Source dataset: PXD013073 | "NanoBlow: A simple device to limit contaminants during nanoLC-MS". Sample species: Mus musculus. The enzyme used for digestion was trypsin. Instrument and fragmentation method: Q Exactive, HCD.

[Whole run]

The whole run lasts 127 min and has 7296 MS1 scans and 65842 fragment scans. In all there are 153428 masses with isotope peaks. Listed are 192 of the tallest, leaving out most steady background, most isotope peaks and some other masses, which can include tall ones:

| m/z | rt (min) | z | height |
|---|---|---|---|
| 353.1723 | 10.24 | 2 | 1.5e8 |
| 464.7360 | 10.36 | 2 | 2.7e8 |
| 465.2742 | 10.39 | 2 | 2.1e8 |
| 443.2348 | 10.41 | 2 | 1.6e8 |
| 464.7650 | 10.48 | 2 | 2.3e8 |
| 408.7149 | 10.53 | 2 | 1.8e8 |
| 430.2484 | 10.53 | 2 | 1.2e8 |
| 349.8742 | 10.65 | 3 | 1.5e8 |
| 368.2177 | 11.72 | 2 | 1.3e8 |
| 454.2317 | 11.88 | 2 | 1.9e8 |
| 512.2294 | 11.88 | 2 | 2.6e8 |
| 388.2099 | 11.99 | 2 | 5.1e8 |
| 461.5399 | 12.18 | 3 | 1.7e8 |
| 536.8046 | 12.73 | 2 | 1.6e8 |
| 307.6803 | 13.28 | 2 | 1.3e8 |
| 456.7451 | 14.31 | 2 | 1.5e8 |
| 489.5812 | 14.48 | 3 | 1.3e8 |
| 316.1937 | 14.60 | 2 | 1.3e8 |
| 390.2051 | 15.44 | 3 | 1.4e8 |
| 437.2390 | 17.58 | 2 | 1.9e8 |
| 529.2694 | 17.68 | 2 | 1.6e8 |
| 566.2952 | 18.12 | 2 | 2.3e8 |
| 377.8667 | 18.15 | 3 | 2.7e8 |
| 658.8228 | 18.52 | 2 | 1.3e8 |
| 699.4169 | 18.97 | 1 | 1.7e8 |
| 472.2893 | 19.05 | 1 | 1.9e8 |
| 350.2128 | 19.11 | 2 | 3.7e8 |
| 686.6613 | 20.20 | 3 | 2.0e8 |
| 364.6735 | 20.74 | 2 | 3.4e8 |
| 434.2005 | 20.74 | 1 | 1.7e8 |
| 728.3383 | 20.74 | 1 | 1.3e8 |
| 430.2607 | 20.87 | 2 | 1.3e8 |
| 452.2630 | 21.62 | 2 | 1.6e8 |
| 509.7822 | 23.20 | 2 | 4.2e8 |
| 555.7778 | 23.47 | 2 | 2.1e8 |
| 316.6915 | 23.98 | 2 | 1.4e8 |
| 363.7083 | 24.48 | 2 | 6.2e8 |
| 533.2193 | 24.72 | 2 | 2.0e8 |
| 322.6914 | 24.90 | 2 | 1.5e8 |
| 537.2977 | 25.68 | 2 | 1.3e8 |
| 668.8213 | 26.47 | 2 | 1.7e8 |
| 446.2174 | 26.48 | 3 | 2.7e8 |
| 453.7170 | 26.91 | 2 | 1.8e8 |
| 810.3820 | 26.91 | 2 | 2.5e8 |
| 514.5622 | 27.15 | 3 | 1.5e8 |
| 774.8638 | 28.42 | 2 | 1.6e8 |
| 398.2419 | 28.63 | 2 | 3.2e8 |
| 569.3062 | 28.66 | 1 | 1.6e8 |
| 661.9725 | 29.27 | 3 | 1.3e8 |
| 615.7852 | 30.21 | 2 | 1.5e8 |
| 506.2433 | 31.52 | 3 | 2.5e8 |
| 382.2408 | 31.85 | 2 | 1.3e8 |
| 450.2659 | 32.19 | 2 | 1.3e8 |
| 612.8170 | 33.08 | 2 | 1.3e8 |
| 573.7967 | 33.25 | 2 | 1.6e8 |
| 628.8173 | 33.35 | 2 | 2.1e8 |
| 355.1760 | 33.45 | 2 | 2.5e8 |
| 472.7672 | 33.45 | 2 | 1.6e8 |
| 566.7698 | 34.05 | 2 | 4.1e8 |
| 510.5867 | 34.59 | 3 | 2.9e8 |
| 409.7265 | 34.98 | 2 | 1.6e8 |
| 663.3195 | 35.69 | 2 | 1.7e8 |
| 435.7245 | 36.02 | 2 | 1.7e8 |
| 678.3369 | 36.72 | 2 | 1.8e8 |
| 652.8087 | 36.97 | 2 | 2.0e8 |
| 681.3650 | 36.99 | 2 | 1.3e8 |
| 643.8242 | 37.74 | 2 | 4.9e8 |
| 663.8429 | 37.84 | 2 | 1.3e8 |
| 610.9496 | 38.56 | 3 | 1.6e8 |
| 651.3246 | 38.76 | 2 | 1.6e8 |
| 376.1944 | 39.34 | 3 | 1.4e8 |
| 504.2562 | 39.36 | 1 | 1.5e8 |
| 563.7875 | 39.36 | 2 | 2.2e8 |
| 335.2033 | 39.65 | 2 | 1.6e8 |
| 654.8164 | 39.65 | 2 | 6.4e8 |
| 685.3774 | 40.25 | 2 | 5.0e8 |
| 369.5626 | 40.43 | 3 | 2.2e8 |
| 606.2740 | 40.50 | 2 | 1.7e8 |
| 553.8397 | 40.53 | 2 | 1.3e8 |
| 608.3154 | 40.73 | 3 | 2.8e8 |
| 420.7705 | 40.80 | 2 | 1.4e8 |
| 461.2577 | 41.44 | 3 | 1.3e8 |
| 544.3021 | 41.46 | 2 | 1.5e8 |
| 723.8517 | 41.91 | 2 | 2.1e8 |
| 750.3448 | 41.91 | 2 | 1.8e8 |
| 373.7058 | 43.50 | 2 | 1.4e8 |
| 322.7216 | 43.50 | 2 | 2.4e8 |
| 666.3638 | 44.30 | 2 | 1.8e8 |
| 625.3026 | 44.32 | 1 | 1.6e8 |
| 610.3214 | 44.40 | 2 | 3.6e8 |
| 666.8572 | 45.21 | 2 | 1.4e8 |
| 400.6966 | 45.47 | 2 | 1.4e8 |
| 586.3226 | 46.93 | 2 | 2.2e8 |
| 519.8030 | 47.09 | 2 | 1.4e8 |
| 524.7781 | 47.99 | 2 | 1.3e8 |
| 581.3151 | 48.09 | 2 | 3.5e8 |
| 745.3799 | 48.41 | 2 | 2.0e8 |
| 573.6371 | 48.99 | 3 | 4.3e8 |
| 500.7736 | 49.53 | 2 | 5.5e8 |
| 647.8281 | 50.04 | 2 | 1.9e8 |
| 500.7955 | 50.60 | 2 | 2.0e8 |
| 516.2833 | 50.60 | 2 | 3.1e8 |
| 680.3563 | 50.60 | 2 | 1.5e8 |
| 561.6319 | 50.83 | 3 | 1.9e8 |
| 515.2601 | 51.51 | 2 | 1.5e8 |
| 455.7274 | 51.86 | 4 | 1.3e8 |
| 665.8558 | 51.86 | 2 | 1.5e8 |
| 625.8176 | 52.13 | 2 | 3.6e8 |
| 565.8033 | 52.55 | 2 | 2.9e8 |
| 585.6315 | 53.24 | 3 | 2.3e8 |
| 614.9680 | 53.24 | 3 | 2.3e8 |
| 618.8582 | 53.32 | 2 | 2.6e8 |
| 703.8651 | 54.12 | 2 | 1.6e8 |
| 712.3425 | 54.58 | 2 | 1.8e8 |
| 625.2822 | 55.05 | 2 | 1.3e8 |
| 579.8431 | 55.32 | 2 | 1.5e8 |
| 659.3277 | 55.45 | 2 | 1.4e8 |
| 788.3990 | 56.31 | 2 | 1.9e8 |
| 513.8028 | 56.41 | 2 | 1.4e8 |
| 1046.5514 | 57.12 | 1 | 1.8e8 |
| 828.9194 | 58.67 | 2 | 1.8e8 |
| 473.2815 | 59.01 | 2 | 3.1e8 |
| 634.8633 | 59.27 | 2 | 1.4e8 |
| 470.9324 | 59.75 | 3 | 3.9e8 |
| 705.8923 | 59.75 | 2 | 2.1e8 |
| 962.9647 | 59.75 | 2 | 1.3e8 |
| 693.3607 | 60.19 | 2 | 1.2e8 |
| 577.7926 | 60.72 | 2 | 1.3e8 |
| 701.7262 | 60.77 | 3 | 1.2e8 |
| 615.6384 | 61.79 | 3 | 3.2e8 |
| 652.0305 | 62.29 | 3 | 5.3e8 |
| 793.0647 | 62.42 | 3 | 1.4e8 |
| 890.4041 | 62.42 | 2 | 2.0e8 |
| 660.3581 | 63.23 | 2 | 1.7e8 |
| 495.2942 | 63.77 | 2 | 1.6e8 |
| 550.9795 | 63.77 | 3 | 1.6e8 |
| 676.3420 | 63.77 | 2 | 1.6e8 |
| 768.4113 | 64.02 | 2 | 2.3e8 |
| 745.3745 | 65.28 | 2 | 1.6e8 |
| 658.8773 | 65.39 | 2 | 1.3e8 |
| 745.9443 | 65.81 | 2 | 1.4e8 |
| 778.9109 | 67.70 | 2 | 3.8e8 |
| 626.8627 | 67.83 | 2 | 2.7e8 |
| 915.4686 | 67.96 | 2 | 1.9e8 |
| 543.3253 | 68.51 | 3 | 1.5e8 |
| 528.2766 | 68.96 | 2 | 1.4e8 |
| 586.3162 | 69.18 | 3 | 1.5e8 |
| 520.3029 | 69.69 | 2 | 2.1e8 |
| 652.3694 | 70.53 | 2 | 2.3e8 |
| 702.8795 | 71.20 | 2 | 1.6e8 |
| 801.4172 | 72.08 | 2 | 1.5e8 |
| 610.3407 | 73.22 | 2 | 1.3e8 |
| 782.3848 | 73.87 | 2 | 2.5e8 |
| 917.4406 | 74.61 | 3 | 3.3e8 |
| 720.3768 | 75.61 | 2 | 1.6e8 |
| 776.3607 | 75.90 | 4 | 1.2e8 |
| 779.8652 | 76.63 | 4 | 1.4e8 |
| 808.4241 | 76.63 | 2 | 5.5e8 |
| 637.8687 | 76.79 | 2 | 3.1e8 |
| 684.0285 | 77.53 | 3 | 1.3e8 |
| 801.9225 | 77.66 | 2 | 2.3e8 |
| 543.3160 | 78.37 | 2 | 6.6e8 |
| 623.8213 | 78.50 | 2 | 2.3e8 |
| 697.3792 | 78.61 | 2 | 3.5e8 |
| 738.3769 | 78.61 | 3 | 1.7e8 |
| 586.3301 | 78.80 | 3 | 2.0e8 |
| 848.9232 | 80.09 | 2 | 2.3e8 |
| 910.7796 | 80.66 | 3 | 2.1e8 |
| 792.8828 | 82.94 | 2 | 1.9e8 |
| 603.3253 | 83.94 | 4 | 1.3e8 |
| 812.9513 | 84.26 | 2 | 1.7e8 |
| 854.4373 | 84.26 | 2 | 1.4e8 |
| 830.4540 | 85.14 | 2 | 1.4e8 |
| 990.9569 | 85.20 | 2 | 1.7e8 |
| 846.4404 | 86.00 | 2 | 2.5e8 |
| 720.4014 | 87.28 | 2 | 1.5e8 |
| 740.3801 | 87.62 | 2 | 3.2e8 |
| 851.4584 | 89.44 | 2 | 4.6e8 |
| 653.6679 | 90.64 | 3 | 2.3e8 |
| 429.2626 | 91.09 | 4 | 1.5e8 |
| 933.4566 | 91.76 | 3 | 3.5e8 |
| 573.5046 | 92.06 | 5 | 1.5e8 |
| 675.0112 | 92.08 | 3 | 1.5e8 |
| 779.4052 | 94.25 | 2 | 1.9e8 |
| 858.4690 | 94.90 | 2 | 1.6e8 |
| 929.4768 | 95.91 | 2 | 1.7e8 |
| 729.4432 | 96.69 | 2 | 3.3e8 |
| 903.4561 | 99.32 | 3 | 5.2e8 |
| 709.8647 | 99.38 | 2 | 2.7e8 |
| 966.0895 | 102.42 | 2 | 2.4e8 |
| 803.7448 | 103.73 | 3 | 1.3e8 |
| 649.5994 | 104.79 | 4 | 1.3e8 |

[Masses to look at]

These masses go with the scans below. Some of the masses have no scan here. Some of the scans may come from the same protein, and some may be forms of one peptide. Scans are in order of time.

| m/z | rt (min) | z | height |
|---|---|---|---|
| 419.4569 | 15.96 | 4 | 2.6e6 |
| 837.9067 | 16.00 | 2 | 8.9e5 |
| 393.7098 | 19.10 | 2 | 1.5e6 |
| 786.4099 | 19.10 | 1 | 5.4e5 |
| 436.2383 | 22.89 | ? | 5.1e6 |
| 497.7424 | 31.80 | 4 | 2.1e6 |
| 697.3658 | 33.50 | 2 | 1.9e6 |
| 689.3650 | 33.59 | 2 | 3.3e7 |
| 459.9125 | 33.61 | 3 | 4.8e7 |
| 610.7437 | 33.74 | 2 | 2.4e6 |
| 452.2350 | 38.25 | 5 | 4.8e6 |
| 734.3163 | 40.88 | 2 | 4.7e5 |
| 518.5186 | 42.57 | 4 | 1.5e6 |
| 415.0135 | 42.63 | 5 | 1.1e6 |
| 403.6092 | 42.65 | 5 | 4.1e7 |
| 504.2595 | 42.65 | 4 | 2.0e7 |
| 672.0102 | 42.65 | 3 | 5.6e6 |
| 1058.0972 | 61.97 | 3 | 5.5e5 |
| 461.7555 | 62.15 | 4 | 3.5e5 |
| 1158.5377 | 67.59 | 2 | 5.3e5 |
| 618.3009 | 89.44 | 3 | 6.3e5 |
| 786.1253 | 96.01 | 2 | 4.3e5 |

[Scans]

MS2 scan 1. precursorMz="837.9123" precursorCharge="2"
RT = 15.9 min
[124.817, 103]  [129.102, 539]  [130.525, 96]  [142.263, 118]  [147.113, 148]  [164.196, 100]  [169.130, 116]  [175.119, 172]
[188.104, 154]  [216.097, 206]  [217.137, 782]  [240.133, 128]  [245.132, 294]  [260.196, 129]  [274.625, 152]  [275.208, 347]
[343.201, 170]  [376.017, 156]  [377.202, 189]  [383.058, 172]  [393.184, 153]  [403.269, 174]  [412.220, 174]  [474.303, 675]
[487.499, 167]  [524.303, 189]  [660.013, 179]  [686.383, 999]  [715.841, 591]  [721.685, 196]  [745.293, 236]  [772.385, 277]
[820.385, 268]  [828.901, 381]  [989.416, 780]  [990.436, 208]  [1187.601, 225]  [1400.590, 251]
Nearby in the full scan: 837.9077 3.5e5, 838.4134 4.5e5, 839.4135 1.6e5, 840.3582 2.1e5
Match: MLGGEEEKDPDAQKK
ID confidence: 0.99
From: Complexin-2 (Cplx2, P84086)
Interpreted peaks:
[124.817, 103][unassigned]  [129.102, 539][y_1-H2O]  [130.525, 96][unassigned]  [142.263, 118][unassigned]  [147.113, 148][y_1]  [164.196, 100][unassigned]  [169.130, 116][unassigned]  [175.119, 172][unassigned]
[188.104, 154][unassigned]  [216.097, 206][unassigned]  [217.137, 782][a_2]  [240.133, 128][unassigned]  [245.132, 294][b_2]  [260.196, 129][unassigned]  [274.625, 152][unassigned]  [275.208, 347][y_2]
[343.201, 170][unassigned]  [376.017, 156][unassigned]  [377.202, 189][unassigned]  [383.058, 172][unassigned]  [393.184, 153][unassigned]  [403.269, 174][y_3]  [412.220, 174][unassigned]  [474.303, 675][y_4]
[487.499, 167][unassigned]  [524.303, 189][unassigned]  [660.013, 179][unassigned]  [686.383, 999][y_6]  [715.841, 591][y_13++]  [721.685, 196][unassigned]  [745.293, 236][unassigned]  [772.385, 277][y_14++]
[820.385, 268][unassigned]  [828.901, 381][parent-H2O++]  [989.416, 780][b_9]  [990.436, 208][unassigned]  [1187.601, 225][unassigned]  [1400.590, 251][b_13]

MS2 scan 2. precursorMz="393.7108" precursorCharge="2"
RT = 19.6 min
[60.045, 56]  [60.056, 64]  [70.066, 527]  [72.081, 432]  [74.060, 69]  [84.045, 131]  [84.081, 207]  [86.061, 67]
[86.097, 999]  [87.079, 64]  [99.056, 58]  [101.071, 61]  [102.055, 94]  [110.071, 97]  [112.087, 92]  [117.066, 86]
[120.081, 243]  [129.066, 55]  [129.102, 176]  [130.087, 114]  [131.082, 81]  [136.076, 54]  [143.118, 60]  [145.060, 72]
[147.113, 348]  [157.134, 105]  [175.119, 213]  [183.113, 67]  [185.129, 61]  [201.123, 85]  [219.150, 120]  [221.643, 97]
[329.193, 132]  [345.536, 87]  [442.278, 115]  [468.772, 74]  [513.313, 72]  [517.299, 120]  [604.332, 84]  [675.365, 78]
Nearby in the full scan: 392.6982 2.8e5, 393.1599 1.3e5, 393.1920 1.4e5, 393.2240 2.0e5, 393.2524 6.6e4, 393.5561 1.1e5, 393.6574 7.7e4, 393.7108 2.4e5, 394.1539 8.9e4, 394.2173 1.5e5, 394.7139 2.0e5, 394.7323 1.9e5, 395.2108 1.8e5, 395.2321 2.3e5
Match: GSEALGPR
ID confidence: 0.98
From: RAS protein activator like-3 (Rasal3, Q8C2K5)
Interpreted peaks:
[60.045, 56][immonium S]  [60.056, 64][unassigned]  [70.066, 527][immonium P]  [72.081, 432][unassigned]  [74.060, 69][unassigned]  [84.045, 131][immonium E-H2O]  [84.081, 207][unassigned]  [86.061, 67][unassigned]
[86.097, 999][immonium L/I]  [87.079, 64][unassigned]  [99.056, 58][unassigned]  [101.071, 61][unassigned]  [102.055, 94][immonium E]  [110.071, 97][unassigned]  [112.087, 92][immonium R-NH3]  [117.066, 86][a_2]
[120.081, 243][unassigned]  [129.066, 55][unassigned]  [129.102, 176][unassigned]  [130.087, 114][unassigned]  [131.082, 81][unassigned]  [136.076, 54][unassigned]  [143.118, 60][unassigned]  [145.060, 72][b_2]
[147.113, 348][unassigned]  [157.134, 105][unassigned]  [175.119, 213][y_1]  [183.113, 67][unassigned]  [185.129, 61][unassigned]  [201.123, 85][unassigned]  [219.150, 120][unassigned]  [221.643, 97][y_4++]
[329.193, 132][y_3]  [345.536, 87][unassigned]  [442.278, 115][y_4]  [468.772, 74][unassigned]  [513.313, 72][y_5]  [517.299, 120][unassigned]  [604.332, 84][unassigned]  [675.365, 78][unassigned]

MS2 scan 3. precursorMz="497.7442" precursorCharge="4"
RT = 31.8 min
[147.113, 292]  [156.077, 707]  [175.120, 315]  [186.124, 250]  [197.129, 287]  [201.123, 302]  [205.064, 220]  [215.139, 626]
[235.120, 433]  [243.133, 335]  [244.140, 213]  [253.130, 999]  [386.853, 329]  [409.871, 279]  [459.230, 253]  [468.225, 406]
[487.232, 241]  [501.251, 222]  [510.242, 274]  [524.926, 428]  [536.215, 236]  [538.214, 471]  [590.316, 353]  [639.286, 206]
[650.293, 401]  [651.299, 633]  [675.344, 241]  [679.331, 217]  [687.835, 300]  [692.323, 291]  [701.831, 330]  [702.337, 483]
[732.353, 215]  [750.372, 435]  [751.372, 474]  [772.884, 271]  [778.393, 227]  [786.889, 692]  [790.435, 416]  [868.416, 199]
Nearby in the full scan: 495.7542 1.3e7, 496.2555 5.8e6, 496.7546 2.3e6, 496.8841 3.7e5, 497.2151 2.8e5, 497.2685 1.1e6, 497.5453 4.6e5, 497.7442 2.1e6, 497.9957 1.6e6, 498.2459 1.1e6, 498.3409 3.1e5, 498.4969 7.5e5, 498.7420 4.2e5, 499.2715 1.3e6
Match: SRHEEHERPPFVAYPH
ID confidence: 0.99
From: Cytochrome c oxidase subunit 6A1, mitochondrial (Cox6a1, P43024)
Interpreted peaks:
[147.113, 292][unassigned]  [156.077, 707][y_1]  [175.120, 315][unassigned]  [186.124, 250][unassigned]  [197.129, 287][unassigned]  [201.123, 302][unassigned]  [205.064, 220][unassigned]  [215.139, 626][unassigned]
[235.120, 433][y_2-H2O]  [243.133, 335][unassigned]  [244.140, 213][b_2]  [253.130, 999][y_2]  [386.853, 329][b_9+++]  [409.871, 279][unassigned]  [459.230, 253][unassigned]  [468.225, 406][b_11+++]
[487.232, 241][y_4]  [501.251, 222][b_12+++]  [510.242, 274][b_4]  [524.926, 428][b_13+++]  [536.215, 236][unassigned]  [538.214, 471][unassigned]  [590.316, 353][unassigned]  [639.286, 206][b_5]
[650.293, 401][unassigned]  [651.299, 633][unassigned]  [675.344, 241][y_11++]  [679.331, 217][unassigned]  [687.835, 300][unassigned]  [692.323, 291][unassigned]  [701.831, 330][b_11++]  [702.337, 483][b_11++ isotope]
[732.353, 215][unassigned]  [750.372, 435][unassigned]  [751.372, 474][b_12++]  [772.884, 271][unassigned]  [778.393, 227][unassigned]  [786.889, 692][b_13++]  [790.435, 416][unassigned]  [868.416, 199][b_14++]

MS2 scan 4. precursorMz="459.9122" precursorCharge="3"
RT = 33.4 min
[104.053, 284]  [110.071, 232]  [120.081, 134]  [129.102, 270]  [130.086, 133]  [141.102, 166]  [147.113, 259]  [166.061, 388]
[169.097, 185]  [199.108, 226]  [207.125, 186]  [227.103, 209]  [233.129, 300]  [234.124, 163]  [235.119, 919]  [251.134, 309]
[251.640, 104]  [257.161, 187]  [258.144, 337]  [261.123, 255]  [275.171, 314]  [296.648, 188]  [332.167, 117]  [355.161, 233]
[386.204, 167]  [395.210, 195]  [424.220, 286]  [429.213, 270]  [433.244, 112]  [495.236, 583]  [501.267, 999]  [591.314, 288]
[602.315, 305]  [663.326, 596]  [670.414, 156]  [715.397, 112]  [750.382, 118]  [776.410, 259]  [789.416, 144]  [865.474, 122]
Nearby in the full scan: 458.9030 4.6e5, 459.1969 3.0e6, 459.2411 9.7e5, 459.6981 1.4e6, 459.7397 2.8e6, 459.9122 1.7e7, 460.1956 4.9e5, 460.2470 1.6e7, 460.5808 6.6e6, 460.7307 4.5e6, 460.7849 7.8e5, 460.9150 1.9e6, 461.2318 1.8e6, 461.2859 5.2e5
Match: PHPYPALTPEQK
ID confidence: 0.99
From: Fructose-bisphosphate aldolase A (Aldoa, P05064)
Interpreted peaks:
[104.053, 284][unassigned]  [110.071, 232][immonium H]  [120.081, 134][unassigned]  [129.102, 270][y_1-H2O]  [130.086, 133][y_1-NH3]  [141.102, 166][int PA-CO]  [147.113, 259][y_1]  [166.061, 388][unassigned]
[169.097, 185][int PA]  [199.108, 226][int TP]  [207.125, 186][a_2]  [227.103, 209][int PE]  [233.129, 300][int PY-CO]  [234.124, 163][unassigned]  [235.119, 919][b_2]  [251.134, 309][y_4++]
[251.640, 104][unassigned]  [257.161, 187][y_2-H2O]  [258.144, 337][y_2-NH3]  [261.123, 255][int PY]  [275.171, 314][y_2]  [296.648, 188][b_5++]  [332.167, 117][unassigned]  [355.161, 233][int PEQ]
[386.204, 167][y_3-H2O]  [395.210, 195][unassigned]  [424.220, 286][unassigned]  [429.213, 270][int PYPA]  [433.244, 112][y_8-H2O++]  [495.236, 583][b_4]  [501.267, 999][y_4]  [591.314, 288][unassigned]
[602.315, 305][y_5]  [663.326, 596][b_6]  [670.414, 156][unassigned]  [715.397, 112][y_6]  [750.382, 118][unassigned]  [776.410, 259][b_7]  [789.416, 144][unassigned]  [865.474, 122][y_8-H2O]

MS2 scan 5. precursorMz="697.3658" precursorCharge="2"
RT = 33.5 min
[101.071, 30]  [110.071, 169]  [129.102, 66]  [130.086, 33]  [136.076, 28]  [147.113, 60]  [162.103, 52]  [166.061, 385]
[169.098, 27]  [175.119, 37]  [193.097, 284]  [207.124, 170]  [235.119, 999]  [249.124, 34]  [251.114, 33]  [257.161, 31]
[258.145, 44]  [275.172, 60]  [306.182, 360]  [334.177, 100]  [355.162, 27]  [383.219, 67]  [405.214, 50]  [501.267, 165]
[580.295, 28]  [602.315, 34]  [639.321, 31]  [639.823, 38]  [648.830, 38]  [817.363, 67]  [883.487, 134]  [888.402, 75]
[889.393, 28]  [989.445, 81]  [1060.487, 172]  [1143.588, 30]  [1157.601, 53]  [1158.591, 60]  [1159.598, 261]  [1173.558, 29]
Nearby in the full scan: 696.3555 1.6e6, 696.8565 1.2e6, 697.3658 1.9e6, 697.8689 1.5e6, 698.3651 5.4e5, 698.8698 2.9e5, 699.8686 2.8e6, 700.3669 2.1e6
Compared with scan 4, the neutral mass is about 16.00 Da heavier. Shared peaks include that scan's b_2, y_1, y_2, y_4 and y_5.
Match: PHP[Oxidation]YPALTPEQK
ID confidence: 0.75
From: Fructose-bisphosphate aldolase A (Aldoa, P05064), if the peptide is right
Interpreted peaks:
[101.071, 30][immonium Q]  [110.071, 169][immonium H]  [129.102, 66][y_1-H2O]  [130.086, 33][y_1-NH3]  [136.076, 28][immonium Y]  [147.113, 60][y_1]  [162.103, 52][unassigned]  [166.061, 385][unassigned]
[169.098, 27][int PA]  [175.119, 37][unassigned]  [193.097, 284][unassigned]  [207.124, 170][a_2]  [235.119, 999][b_2]  [249.124, 34][unassigned]  [251.114, 33][int HP[Oxidation]]  [257.161, 31][y_2-H2O]
[258.145, 44][y_2-NH3]  [275.172, 60][y_2]  [306.182, 360][unassigned]  [334.177, 100][unassigned]  [355.162, 27][int PEQ]  [383.219, 67][unassigned]  [405.214, 50][unassigned]  [501.267, 165][y_4]
[580.295, 28][y_10++]  [602.315, 34][y_5]  [639.321, 31][unassigned]  [639.823, 38][y_11-H2O++]  [648.830, 38][y_11++]  [817.363, 67][unassigned]  [883.487, 134][y_8]  [888.402, 75][unassigned]
[889.393, 28][unassigned]  [989.445, 81][unassigned]  [1060.487, 172][unassigned]  [1143.588, 30][unassigned]  [1157.601, 53][unassigned]  [1158.591, 60][unassigned]  [1159.598, 261][y_10]  [1173.558, 29][unassigned]

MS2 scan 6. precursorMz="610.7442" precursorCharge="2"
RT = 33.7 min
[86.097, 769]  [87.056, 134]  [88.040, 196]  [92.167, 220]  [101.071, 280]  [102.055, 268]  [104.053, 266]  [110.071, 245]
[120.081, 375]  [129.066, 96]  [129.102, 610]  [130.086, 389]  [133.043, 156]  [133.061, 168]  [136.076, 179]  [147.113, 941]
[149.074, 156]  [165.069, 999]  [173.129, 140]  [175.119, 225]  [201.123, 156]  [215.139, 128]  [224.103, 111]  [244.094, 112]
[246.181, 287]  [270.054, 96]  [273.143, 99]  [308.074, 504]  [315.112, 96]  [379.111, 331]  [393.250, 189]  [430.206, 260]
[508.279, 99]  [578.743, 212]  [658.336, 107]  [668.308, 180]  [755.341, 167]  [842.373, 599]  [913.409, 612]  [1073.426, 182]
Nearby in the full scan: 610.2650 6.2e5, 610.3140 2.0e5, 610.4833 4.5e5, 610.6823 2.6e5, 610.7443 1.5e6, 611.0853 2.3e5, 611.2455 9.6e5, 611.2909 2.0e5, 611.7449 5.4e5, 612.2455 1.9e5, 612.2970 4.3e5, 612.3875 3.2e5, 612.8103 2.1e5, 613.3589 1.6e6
Match: M[Oxidation]C[Carbamidomethyl]ASSC[Carbamidomethyl]DFVK
ID confidence: 0.99
From: Lymphocyte antigen 6H (Ly6h, Q9WUC3)
Interpreted peaks:
[86.097, 769][unassigned]  [87.056, 134][unassigned]  [88.040, 196][immonium D]  [92.167, 220][unassigned]  [101.071, 280][unassigned]  [102.055, 268][unassigned]  [104.053, 266][immonium M]  [110.071, 245][unassigned]
[120.081, 375][immonium F]  [129.066, 96][unassigned]  [129.102, 610][y_1-H2O]  [130.086, 389][y_1-NH3]  [133.043, 156][immonium C(cam)]  [133.061, 168][unassigned]  [136.076, 179][unassigned]  [147.113, 941][y_1]
[149.074, 156][unassigned]  [165.069, 999][unassigned]  [173.129, 140][unassigned]  [175.119, 225][unassigned]  [201.123, 156][unassigned]  [215.139, 128][unassigned]  [224.103, 111][unassigned]  [244.094, 112][unassigned]
[246.181, 287][y_2]  [270.054, 96][unassigned]  [273.143, 99][unassigned]  [308.074, 504][b_2]  [315.112, 96][b_3-CH4SO]  [379.111, 331][b_3]  [393.250, 189][y_3]  [430.206, 260][unassigned]
[508.279, 99][y_4]  [578.743, 212][parent-CH4SO++]  [658.336, 107][unassigned]  [668.308, 180][y_5]  [755.341, 167][y_6]  [842.373, 599][y_7]  [913.409, 612][y_8]  [1073.426, 182][unassigned]

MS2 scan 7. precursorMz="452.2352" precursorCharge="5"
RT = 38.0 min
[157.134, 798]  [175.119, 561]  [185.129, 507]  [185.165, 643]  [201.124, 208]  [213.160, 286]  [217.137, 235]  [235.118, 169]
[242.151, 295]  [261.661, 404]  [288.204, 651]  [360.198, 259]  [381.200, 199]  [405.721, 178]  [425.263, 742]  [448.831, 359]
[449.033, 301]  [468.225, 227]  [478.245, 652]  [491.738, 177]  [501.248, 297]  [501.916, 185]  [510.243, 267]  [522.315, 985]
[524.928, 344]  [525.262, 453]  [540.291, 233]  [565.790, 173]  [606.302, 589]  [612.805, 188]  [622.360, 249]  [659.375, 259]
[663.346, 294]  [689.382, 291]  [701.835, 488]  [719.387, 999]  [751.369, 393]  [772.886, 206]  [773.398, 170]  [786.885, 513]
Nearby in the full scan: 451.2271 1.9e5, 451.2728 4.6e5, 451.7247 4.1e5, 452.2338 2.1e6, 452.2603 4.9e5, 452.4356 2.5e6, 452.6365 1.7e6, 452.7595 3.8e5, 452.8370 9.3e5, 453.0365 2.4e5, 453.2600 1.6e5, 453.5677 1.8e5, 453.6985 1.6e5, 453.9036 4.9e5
Compared with scan 3, the neutral mass is about 269.19 Da heavier. Recurring here: that scan's b_4, b_11++, b_11+++, b_12++, b_12+++, b_13++ and b_13+++. Moved by the same mass: that scan's y_1 to 425.26 (y_3 here), y_2 to 522.32 (y_4 here).
Match: SRHEEHERPPFVAYPHLR
ID confidence: 0.99
From: Cytochrome c oxidase subunit 6A1, mitochondrial (Cox6a1, P43024)
Interpreted peaks:
[157.134, 798][unassigned]  [175.119, 561][y_1]  [185.129, 507][unassigned]  [185.165, 643][unassigned]  [201.124, 208][unassigned]  [213.160, 286][unassigned]  [217.137, 235][unassigned]  [235.118, 169][int PH]
[242.151, 295][unassigned]  [261.661, 404][y_4++]  [288.204, 651][y_2]  [360.198, 259][unassigned]  [381.200, 199][b_3]  [405.721, 178][unassigned]  [425.263, 742][y_3]  [448.831, 359][parent-NH3^5]
[449.033, 301][parent-NH3^5 isotope]  [468.225, 227][b_11+++]  [478.245, 652][unassigned]  [491.738, 177][unassigned]  [501.248, 297][b_12+++]  [501.916, 185][unassigned]  [510.243, 267][b_4]  [522.315, 985][y_4]
[524.928, 344][b_13+++]  [525.262, 453][b_13+++ isotope]  [540.291, 233][y_13+++]  [565.790, 173][unassigned]  [606.302, 589][unassigned]  [612.805, 188][unassigned]  [622.360, 249][unassigned]  [659.375, 259][unassigned]
[663.346, 294][unassigned]  [689.382, 291][unassigned]  [701.835, 488][b_11++]  [719.387, 999][unassigned]  [751.369, 393][b_12++]  [772.886, 206][unassigned]  [773.398, 170][unassigned]  [786.885, 513][b_13++]

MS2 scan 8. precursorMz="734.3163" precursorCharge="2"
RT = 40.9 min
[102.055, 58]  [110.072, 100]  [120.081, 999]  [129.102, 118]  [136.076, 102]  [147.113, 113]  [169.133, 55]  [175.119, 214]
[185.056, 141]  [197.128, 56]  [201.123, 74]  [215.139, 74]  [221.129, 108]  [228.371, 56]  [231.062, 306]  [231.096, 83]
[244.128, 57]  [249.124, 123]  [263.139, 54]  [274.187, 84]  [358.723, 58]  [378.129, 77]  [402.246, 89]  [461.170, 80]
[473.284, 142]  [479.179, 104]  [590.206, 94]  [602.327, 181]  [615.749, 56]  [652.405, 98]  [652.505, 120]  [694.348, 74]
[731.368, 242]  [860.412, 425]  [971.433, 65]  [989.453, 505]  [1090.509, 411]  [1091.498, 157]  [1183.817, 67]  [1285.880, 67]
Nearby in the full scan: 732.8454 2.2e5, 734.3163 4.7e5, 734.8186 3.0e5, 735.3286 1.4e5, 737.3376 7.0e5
Match: N[Deamidated]DFTEEEEAQVR
ID confidence: 0.98
From: S-phase kinase-associated protein 1 (Skp1, Q9WTX5)
Interpreted peaks:
[102.055, 58][immonium E]  [110.072, 100][unassigned]  [120.081, 999][immonium F]  [129.102, 118][unassigned]  [136.076, 102][unassigned]  [147.113, 113][unassigned]  [169.133, 55][unassigned]  [175.119, 214][y_1]
[185.056, 141][unassigned]  [197.128, 56][unassigned]  [201.123, 74][unassigned]  [215.139, 74][unassigned]  [221.129, 108][int FT-CO]  [228.371, 56][unassigned]  [231.062, 306][b_2]  [231.096, 83][int TE]
[244.128, 57][unassigned]  [249.124, 123][int FT]  [263.139, 54][unassigned]  [274.187, 84][y_2]  [358.723, 58][unassigned]  [378.129, 77][b_3]  [402.246, 89][y_3]  [461.170, 80][b_4-H2O]
[473.284, 142][y_4]  [479.179, 104][b_4]  [590.206, 94][b_5-H2O]  [602.327, 181][y_5]  [615.749, 56][unassigned]  [652.405, 98][unassigned]  [652.505, 120][unassigned]  [694.348, 74][unassigned]
[731.368, 242][y_6]  [860.412, 425][y_7]  [971.433, 65][y_8-H2O]  [989.453, 505][y_8]  [1090.509, 411][y_9]  [1091.498, 157][unassigned]  [1183.817, 67][unassigned]  [1285.880, 67][unassigned]

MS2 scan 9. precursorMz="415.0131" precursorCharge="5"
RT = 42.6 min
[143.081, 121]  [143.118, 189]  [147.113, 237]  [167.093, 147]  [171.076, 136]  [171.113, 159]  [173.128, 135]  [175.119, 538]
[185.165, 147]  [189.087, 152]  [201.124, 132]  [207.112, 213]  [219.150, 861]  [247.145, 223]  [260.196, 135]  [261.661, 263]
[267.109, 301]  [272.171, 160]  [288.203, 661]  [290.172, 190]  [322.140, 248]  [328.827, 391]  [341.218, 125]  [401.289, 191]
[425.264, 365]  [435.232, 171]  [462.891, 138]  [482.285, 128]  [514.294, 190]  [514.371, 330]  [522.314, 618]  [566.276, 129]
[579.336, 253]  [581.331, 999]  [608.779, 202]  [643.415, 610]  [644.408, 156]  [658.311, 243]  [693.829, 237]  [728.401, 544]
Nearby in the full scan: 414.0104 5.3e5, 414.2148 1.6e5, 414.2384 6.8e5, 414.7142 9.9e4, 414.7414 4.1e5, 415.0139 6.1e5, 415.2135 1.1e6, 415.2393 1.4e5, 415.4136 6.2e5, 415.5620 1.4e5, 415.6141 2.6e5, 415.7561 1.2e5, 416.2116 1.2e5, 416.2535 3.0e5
Relative to scan 7, this peptide measures about 186.11 Da lighter. Shared peaks include scan 7's y_1, y_2, y_3, y_4 and y_4++. Shifted by that mass, divided by the ion's charge: scan 7's b_11++ to 608.78 (b_9++ here), b_12++ to 658.31 (b_10++ here), b_13++ to 693.83 (b_11++ here), b_13+++ to 462.89 (b_11+++ here).
Match: HEEH[Carbamidomethyl]ERPPFVAYPHLR
ID confidence: 0.55
Other candidates: [Carbamidomethyl]-HEEHERPPFVAYPHLR (prob. 0.05); H[Carbamidomethyl]EEHERPPFVAYPHLR (prob. 0.05)
These differ only in where the modification sits.
From: Cytochrome c oxidase subunit 6A1, mitochondrial (Cox6a1, P43024), if the peptide is right
Interpreted peaks for the leading candidate:
[143.081, 121][unassigned]  [143.118, 189][unassigned]  [147.113, 237][unassigned]  [167.093, 147][unassigned]  [171.076, 136][unassigned]  [171.113, 159][unassigned]  [173.128, 135][unassigned]  [175.119, 538][y_1]
[185.165, 147][unassigned]  [189.087, 152][unassigned]  [201.124, 132][unassigned]  [207.112, 213][unassigned]  [219.150, 861][unassigned]  [247.145, 223][unassigned]  [260.196, 135][unassigned]  [261.661, 263][y_4++]
[267.109, 301][b_2]  [272.171, 160][unassigned]  [288.203, 661][y_2]  [290.172, 190][unassigned]  [322.140, 248][unassigned]  [328.827, 391][unassigned]  [341.218, 125][unassigned]  [401.289, 191][unassigned]
[425.264, 365][y_3]  [435.232, 171][unassigned]  [462.891, 138][b_11+++]  [482.285, 128][unassigned]  [514.294, 190][unassigned]  [514.371, 330][unassigned]  [522.314, 618][y_4]  [566.276, 129][unassigned]
[579.336, 253][unassigned]  [581.331, 999][unassigned]  [608.779, 202][b_9++]  [643.415, 610][unassigned]  [644.408, 156][unassigned]  [658.311, 243][b_10++]  [693.829, 237][b_11++]  [728.401, 544][unassigned]

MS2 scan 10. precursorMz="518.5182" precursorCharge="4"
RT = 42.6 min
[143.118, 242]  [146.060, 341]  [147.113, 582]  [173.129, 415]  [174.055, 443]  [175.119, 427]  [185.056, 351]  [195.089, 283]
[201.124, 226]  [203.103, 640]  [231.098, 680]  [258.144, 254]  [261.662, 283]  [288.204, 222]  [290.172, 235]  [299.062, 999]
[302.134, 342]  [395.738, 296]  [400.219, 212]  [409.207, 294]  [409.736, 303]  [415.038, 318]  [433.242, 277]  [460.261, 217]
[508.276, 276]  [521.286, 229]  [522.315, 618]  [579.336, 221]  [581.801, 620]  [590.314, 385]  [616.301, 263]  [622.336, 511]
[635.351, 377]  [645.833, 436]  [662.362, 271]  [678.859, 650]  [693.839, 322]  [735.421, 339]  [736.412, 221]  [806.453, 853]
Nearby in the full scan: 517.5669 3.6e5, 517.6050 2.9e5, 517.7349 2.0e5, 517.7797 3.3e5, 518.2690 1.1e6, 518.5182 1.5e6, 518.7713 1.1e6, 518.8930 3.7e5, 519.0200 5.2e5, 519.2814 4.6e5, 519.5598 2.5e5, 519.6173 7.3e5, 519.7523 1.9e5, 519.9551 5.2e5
Match: [Carbamidomethyl]-HEEHERPPFVAYPHLR
ID confidence: 0.20
Other candidates: H[Carbamidomethyl]EEHERPPFVAYPHLR (prob. 0.10); HEEH[Carbamidomethyl]ERPPFVAYPHLR (prob. 0.05)
These differ only in where the modification sits.
From: Cytochrome c oxidase subunit 6A1, mitochondrial (Cox6a1, P43024), if the peptide is right
Interpreted peaks for the leading candidate:
[143.118, 242][unassigned]  [146.060, 341][unassigned]  [147.113, 582][unassigned]  [173.129, 415][unassigned]  [174.055, 443][unassigned]  [175.119, 427][y_1]  [185.056, 351][unassigned]  [195.089, 283][b_1]
[201.124, 226][unassigned]  [203.103, 640][unassigned]  [231.098, 680][unassigned]  [258.144, 254][unassigned]  [261.662, 283][y_4++]  [288.204, 222][y_2]  [290.172, 235][unassigned]  [299.062, 999][unassigned]
[302.134, 342][unassigned]  [395.738, 296][unassigned]  [400.219, 212][unassigned]  [409.207, 294][unassigned]  [409.736, 303][unassigned]  [415.038, 318][unassigned]  [433.242, 277][unassigned]  [460.261, 217][unassigned]
[508.276, 276][unassigned]  [521.286, 229][unassigned]  [522.315, 618][y_4]  [579.336, 221][unassigned]  [581.801, 620][unassigned]  [590.314, 385][y_10-NH3++]  [616.301, 263][unassigned]  [622.336, 511][unassigned]
[635.351, 377][unassigned]  [645.833, 436][unassigned]  [662.362, 271][unassigned]  [678.859, 650][unassigned]  [693.839, 322][b_11++]  [735.421, 339][unassigned]  [736.412, 221][unassigned]  [806.453, 853][unassigned]

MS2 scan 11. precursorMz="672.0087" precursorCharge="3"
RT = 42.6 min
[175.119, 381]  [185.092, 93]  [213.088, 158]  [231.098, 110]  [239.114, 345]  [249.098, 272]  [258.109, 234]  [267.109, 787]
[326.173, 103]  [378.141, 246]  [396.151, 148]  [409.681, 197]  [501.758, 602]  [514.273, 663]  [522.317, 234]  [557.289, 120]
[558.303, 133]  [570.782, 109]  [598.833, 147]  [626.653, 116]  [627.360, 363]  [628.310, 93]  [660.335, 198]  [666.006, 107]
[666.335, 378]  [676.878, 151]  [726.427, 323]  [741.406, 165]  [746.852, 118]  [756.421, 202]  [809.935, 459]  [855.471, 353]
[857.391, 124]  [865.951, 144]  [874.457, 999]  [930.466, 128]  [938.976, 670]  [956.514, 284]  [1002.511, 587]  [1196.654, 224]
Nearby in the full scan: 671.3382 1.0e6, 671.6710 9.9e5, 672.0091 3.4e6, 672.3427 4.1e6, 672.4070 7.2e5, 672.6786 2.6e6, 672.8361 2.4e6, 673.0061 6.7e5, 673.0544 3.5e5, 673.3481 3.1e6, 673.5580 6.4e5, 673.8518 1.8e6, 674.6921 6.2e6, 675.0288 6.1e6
Against scan 7, this peptide measures about 243.14 Da lighter. Shared peaks include scan 7's y_1 and y_4. Moved by the same mass: scan 7's b_4 to 267.11 (b_2 here).
Match: HEEHERPPFVAYPHLR
ID confidence: 0.99
From: Cytochrome c oxidase subunit 6A1, mitochondrial (Cox6a1, P43024)
Interpreted peaks:
[175.119, 381][y_1]  [185.092, 93][unassigned]  [213.088, 158][unassigned]  [231.098, 110][unassigned]  [239.114, 345][a_2]  [249.098, 272][b_2-H2O]  [258.109, 234][unassigned]  [267.109, 787][b_2]
[326.173, 103][unassigned]  [378.141, 246][b_3-H2O]  [396.151, 148][b_3]  [409.681, 197][b_6++]  [501.758, 602][unassigned]  [514.273, 663][unassigned]  [522.317, 234][y_4]  [557.289, 120][unassigned]
[558.303, 133][unassigned]  [570.782, 109][unassigned]  [598.833, 147][y_10++]  [626.653, 116][unassigned]  [627.360, 363][unassigned]  [628.310, 93][unassigned]  [660.335, 198][unassigned]  [666.006, 107][parent-H2O+++]
[666.335, 378][parent-NH3+++]  [676.878, 151][y_11++]  [726.427, 323][unassigned]  [741.406, 165][y_12++]  [746.852, 118][b_12++]  [756.421, 202][y_6]  [809.935, 459][y_13++]  [855.471, 353][unassigned]
[857.391, 124][unassigned]  [865.951, 144][y_14-NH3++]  [874.457, 999][y_14++]  [930.466, 128][y_15-NH3++]  [938.976, 670][y_15++]  [956.514, 284][unassigned]  [1002.511, 587][unassigned]  [1196.654, 224][y_10]

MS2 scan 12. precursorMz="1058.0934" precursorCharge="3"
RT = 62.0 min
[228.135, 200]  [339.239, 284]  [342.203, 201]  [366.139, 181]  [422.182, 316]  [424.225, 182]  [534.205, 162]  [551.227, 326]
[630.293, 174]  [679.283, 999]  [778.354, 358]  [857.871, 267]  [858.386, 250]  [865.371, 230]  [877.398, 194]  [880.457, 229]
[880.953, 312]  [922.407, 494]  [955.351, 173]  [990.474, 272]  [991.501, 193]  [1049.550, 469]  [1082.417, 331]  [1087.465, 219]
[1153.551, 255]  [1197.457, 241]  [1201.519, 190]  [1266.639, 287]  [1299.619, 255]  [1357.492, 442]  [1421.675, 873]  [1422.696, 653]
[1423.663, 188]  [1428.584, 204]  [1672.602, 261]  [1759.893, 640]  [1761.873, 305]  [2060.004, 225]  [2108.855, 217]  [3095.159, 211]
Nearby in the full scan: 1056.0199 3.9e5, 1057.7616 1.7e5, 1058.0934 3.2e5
Match: LLDPPEC[Carbamidomethyl]GN[Deamidated]GFVEAGEEC[Carbamidomethyl]DC[Carbamidomethyl]GSVQEC[Carbamidomethyl]SR
ID confidence: 0.90
From: Disintegrin and metalloproteinase domain-containing protein 11 (Adam11, Q9R1V4)
Interpreted peaks:
[228.135, 200][unassigned]  [339.239, 284][unassigned]  [342.203, 201][b_3]  [366.139, 181][unassigned]  [422.182, 316][y_3]  [424.225, 182][unassigned]  [534.205, 162][y_4-NH3]  [551.227, 326][y_4]
[630.293, 174][unassigned]  [679.283, 999][y_5]  [778.354, 358][y_6]  [857.871, 267][unassigned]  [858.386, 250][unassigned]  [865.371, 230][unassigned]  [877.398, 194][unassigned]  [880.457, 229][unassigned]
[880.953, 312][unassigned]  [922.407, 494][y_8]  [955.351, 173][unassigned]  [990.474, 272][unassigned]  [991.501, 193][unassigned]  [1049.550, 469][unassigned]  [1082.417, 331][unassigned]  [1087.465, 219][unassigned]
[1153.551, 255][unassigned]  [1197.457, 241][y_10]  [1201.519, 190][b_11]  [1266.639, 287][unassigned]  [1299.619, 255][unassigned]  [1357.492, 442][y_11]  [1421.675, 873][unassigned]  [1422.696, 653][unassigned]
[1423.663, 188][unassigned]  [1428.584, 204][unassigned]  [1672.602, 261][y_14]  [1759.893, 640][unassigned]  [1761.873, 305][unassigned]  [2060.004, 225][unassigned]  [2108.855, 217][unassigned]  [3095.159, 211][unassigned]

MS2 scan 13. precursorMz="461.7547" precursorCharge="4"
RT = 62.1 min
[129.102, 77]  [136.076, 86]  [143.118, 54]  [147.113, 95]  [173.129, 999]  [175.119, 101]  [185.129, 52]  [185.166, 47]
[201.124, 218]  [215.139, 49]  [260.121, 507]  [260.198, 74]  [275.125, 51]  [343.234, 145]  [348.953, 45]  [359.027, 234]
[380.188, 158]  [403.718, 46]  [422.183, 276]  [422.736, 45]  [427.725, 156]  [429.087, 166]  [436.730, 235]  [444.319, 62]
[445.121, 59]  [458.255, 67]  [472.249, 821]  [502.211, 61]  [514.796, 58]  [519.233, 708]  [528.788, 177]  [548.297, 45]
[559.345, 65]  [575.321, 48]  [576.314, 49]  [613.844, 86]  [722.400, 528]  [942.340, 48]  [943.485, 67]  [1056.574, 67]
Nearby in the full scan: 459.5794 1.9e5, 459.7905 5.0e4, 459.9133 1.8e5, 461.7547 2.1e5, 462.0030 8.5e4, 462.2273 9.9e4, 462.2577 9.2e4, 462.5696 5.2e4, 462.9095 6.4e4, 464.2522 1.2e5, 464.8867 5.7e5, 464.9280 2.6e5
Match: HHFLHSLALLGVPSC[Carbamidomethyl]R
ID confidence: 0.99
From: Transmembrane protein 256 (Tmem256, Q5F285)
Interpreted peaks:
[129.102, 77][unassigned]  [136.076, 86][unassigned]  [143.118, 54][unassigned]  [147.113, 95][unassigned]  [173.129, 999][int SL-CO]  [175.119, 101][y_1]  [185.129, 52][int LA]  [185.166, 47][unassigned]
[201.124, 218][int SL]  [215.139, 49][unassigned]  [260.121, 507][y_4++]  [260.198, 74][unassigned]  [275.125, 51][b_2]  [343.234, 145][unassigned]  [348.953, 45][unassigned]  [359.027, 234][unassigned]
[380.188, 158][b_6++]  [403.718, 46][unassigned]  [422.183, 276][y_3]  [422.736, 45][unassigned]  [427.725, 156][b_7-H2O++]  [429.087, 166][unassigned]  [436.730, 235][b_7++]  [444.319, 62][unassigned]
[445.121, 59][unassigned]  [458.255, 67][unassigned]  [472.249, 821][b_8++]  [502.211, 61][y_4-NH3]  [514.796, 58][unassigned]  [519.233, 708][y_4]  [528.788, 177][b_9++]  [548.297, 45][unassigned]
[559.345, 65][unassigned]  [575.321, 48][unassigned]  [576.314, 49][unassigned]  [613.844, 86][b_11++]  [722.400, 528][unassigned]  [942.340, 48][unassigned]  [943.485, 67][b_8]  [1056.574, 67][b_9]

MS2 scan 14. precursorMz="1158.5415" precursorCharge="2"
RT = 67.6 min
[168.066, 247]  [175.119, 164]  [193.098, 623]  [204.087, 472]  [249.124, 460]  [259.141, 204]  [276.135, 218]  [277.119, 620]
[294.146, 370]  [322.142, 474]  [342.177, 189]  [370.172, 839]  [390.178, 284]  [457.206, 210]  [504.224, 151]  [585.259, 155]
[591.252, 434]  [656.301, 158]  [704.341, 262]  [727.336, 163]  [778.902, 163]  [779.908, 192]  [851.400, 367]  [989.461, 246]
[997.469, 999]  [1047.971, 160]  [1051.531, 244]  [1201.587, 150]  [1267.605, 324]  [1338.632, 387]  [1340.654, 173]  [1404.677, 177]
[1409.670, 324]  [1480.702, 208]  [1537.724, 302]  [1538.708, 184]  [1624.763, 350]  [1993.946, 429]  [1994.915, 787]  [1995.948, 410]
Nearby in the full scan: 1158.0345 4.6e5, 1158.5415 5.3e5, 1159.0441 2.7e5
Match: YTPSNESGAAASESLFISNHAY
ID confidence: 0.90
From: a variant or close relative of Fructose-bisphosphate aldolase A (Aldoa, P05064)
Interpreted peaks:
[168.066, 247][unassigned]  [175.119, 164][unassigned]  [193.098, 623][unassigned]  [204.087, 472][unassigned]  [249.124, 460][unassigned]  [259.141, 204][unassigned]  [276.135, 218][unassigned]  [277.119, 620][unassigned]
[294.146, 370][unassigned]  [322.142, 474][unassigned]  [342.177, 189][unassigned]  [370.172, 839][unassigned]  [390.178, 284][y_3]  [457.206, 210][unassigned]  [504.224, 151][y_4]  [585.259, 155][unassigned]
[591.252, 434][y_5]  [656.301, 158][unassigned]  [704.341, 262][y_6]  [727.336, 163][unassigned]  [778.902, 163][unassigned]  [779.908, 192][unassigned]  [851.400, 367][y_7]  [989.461, 246][unassigned]
[997.469, 999][unassigned]  [1047.971, 160][unassigned]  [1051.531, 244][y_9]  [1201.587, 150][unassigned]  [1267.605, 324][y_11]  [1338.632, 387][y_12]  [1340.654, 173][unassigned]  [1404.677, 177][unassigned]
[1409.670, 324][y_13]  [1480.702, 208][y_14]  [1537.724, 302][y_15]  [1538.708, 184][unassigned]  [1624.763, 350][y_16]  [1993.946, 429][unassigned]  [1994.915, 787][unassigned]  [1995.948, 410][unassigned]

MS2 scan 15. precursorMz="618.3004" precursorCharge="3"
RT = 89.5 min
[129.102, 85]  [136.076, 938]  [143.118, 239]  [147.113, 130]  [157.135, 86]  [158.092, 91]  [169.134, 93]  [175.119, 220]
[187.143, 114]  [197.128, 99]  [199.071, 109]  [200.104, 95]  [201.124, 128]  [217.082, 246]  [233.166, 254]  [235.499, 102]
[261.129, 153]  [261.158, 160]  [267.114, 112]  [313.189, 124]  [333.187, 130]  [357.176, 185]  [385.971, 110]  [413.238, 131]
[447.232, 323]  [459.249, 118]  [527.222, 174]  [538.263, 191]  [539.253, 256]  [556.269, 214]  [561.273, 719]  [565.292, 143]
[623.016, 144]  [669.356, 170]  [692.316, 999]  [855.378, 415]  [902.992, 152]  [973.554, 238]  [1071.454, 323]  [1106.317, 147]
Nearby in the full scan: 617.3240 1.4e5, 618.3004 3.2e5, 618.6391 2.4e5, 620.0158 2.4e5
Match: QALQDLLSEYMNNTGR
ID confidence: 0.99
From: Catenin alpha-2 (Ctnna2, Q61301)
Interpreted peaks:
[129.102, 85][unassigned]  [136.076, 938][immonium Y]  [143.118, 239][unassigned]  [147.113, 130][unassigned]  [157.135, 86][unassigned]  [158.092, 91][y_1-NH3]  [169.134, 93][unassigned]  [175.119, 220][y_1]
[187.143, 114][unassigned]  [197.128, 99][unassigned]  [199.071, 109][int SE-H2O]  [200.104, 95][b_2]  [201.124, 128][int LS]  [217.082, 246][int SE]  [233.166, 254][unassigned]  [235.499, 102][unassigned]
[261.129, 153][unassigned]  [261.158, 160][unassigned]  [267.114, 112][unassigned]  [313.189, 124][b_3]  [333.187, 130][y_3]  [357.176, 185][int LQD]  [385.971, 110][unassigned]  [413.238, 131][unassigned]
[447.232, 323][y_4]  [459.249, 118][unassigned]  [527.222, 174][y_9-H2O++]  [538.263, 191][b_5-H2O]  [539.253, 256][b_5-NH3]  [556.269, 214][b_5]  [561.273, 719][y_5]  [565.292, 143][unassigned]
[623.016, 144][unassigned]  [669.356, 170][b_6]  [692.316, 999][y_6]  [855.378, 415][y_7]  [902.992, 152][unassigned]  [973.554, 238][unassigned]  [1071.454, 323][y_9]  [1106.317, 147][unassigned]

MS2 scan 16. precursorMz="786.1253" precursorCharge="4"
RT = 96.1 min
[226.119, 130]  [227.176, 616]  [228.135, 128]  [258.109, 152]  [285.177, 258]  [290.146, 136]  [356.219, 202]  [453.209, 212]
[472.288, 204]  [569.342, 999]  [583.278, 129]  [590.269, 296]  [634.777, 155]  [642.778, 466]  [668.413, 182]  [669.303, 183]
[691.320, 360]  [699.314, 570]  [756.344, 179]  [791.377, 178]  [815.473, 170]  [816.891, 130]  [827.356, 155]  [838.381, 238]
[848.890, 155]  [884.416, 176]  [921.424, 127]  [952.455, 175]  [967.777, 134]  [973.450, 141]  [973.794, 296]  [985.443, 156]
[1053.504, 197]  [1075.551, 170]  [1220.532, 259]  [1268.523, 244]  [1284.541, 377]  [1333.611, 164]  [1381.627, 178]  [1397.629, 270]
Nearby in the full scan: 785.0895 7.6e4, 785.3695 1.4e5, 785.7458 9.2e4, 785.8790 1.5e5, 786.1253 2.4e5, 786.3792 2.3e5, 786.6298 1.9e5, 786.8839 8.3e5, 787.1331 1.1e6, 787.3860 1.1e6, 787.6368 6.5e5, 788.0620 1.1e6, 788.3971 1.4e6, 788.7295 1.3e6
Match: EGYEMVFDGKPQHTNVC[Carbamidomethyl]FWFVPPSLR selected as M+1
ID confidence: 0.30
Other candidates: EGYEMVFDGKPQHTN[Deamidated]VC[Carbamidomethyl]FWFVPPSLR (prob. 0.25)
The extra dalton could be deamidation or an isotope peak.
From: Glutamate decarboxylase 2 (Gad2, P48320), if the peptide is right
Interpreted peaks for the leading candidate:
[226.119, 130][unassigned]  [227.176, 616][unassigned]  [228.135, 128][y_4-NH3++]  [258.109, 152][unassigned]  [285.177, 258][y_5++]  [290.146, 136][unassigned]  [356.219, 202][unassigned]  [453.209, 212][unassigned]
[472.288, 204][y_4]  [569.342, 999][y_5]  [583.278, 129][unassigned]  [590.269, 296][unassigned]  [634.777, 155][unassigned]  [642.778, 466][unassigned]  [668.413, 182][y_6]  [669.303, 183][unassigned]
[691.320, 360][b_12++]  [699.314, 570][unassigned]  [756.344, 179][unassigned]  [791.377, 178][unassigned]  [815.473, 170][y_7]  [816.891, 130][unassigned]  [827.356, 155][unassigned]  [838.381, 238][unassigned]
[848.890, 155][unassigned]  [884.416, 176][unassigned]  [921.424, 127][unassigned]  [952.455, 175][unassigned]  [967.777, 134][unassigned]  [973.450, 141][unassigned]  [973.794, 296][unassigned]  [985.443, 156][unassigned]
[1053.504, 197][unassigned]  [1075.551, 170][unassigned]  [1220.532, 259][unassigned]  [1268.523, 244][unassigned]  [1284.541, 377][unassigned]  [1333.611, 164][unassigned]  [1381.627, 178][b_12]  [1397.629, 270][unassigned]

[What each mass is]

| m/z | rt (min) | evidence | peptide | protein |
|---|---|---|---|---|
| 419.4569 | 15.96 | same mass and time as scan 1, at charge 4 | MLGGEEEKDPDAQKK | Cplx2 |
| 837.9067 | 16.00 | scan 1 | MLGGEEEKDPDAQKK | Cplx2 |
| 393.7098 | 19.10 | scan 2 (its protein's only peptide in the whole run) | GSEALGPR | Rasal3 (rests on one peptide) |
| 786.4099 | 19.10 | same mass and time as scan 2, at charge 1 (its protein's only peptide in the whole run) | GSEALGPR | Rasal3 (rests on one peptide) |
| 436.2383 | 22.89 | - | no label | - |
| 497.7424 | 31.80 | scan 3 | SRHEEHERPPFVAYPH | Cox6a1 |
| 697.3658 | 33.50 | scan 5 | PHP[Oxidation]YPALTPEQK (uncertain) | Aldoa, if the peptide is right |
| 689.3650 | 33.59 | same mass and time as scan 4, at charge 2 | PHPYPALTPEQK | Aldoa |
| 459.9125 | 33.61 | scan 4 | PHPYPALTPEQK | Aldoa |
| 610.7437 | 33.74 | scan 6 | M[Oxidation]C[Carbamidomethyl]ASSC[Carbamidomethyl]DFVK | Ly6h |
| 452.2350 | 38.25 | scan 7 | SRHEEHERPPFVAYPHLR | Cox6a1 |
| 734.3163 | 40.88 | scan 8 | N[Deamidated]DFTEEEEAQVR | Skp1 |
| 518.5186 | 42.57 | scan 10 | [Carbamidomethyl]-HEEHERPPFVAYPHLR (only a guess) | Cox6a1, if the peptide is right |
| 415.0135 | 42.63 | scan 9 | HEEH[Carbamidomethyl]ERPPFVAYPHLR (uncertain) | Cox6a1, if the peptide is right |
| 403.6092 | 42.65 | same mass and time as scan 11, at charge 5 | HEEHERPPFVAYPHLR | Cox6a1 |
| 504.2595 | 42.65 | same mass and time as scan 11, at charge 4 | HEEHERPPFVAYPHLR | Cox6a1 |
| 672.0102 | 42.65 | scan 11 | HEEHERPPFVAYPHLR | Cox6a1 |
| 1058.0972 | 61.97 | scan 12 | LLDPPEC[Carbamidomethyl]GN[Deamidated]GFVEAGEEC[Carbamidomethyl]DC[Carbamidomethyl]GSVQEC[Carbamidomethyl]SR | Adam11 |
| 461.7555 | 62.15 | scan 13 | HHFLHSLALLGVPSC[Carbamidomethyl]R | Tmem256 |
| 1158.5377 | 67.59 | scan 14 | YTPSNESGAAASESLFISNHAY | a variant or close relative of Aldoa |
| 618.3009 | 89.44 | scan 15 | QALQDLLSEYMNNTGR | Ctnna2 |
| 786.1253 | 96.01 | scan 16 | EGYEMVFDGKPQHTNVC[Carbamidomethyl]FWFVPPSLR selected as M+1 (only a guess) | Gad2, if the peptide is right |

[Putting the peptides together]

- Scans 3, 7 and 11: 3 peptides of Cytochrome c oxidase subunit 6A1, mitochondrial (Cox6a1, P43024). These scans cover residues 63-80 of its 111 residues. Scans 9 and 10 may belong here too.
- Scans 4 and 14: 2 peptides of Fructose-bisphosphate aldolase A (Aldoa, P05064) or of its close relatives. Scan 5 may belong here too.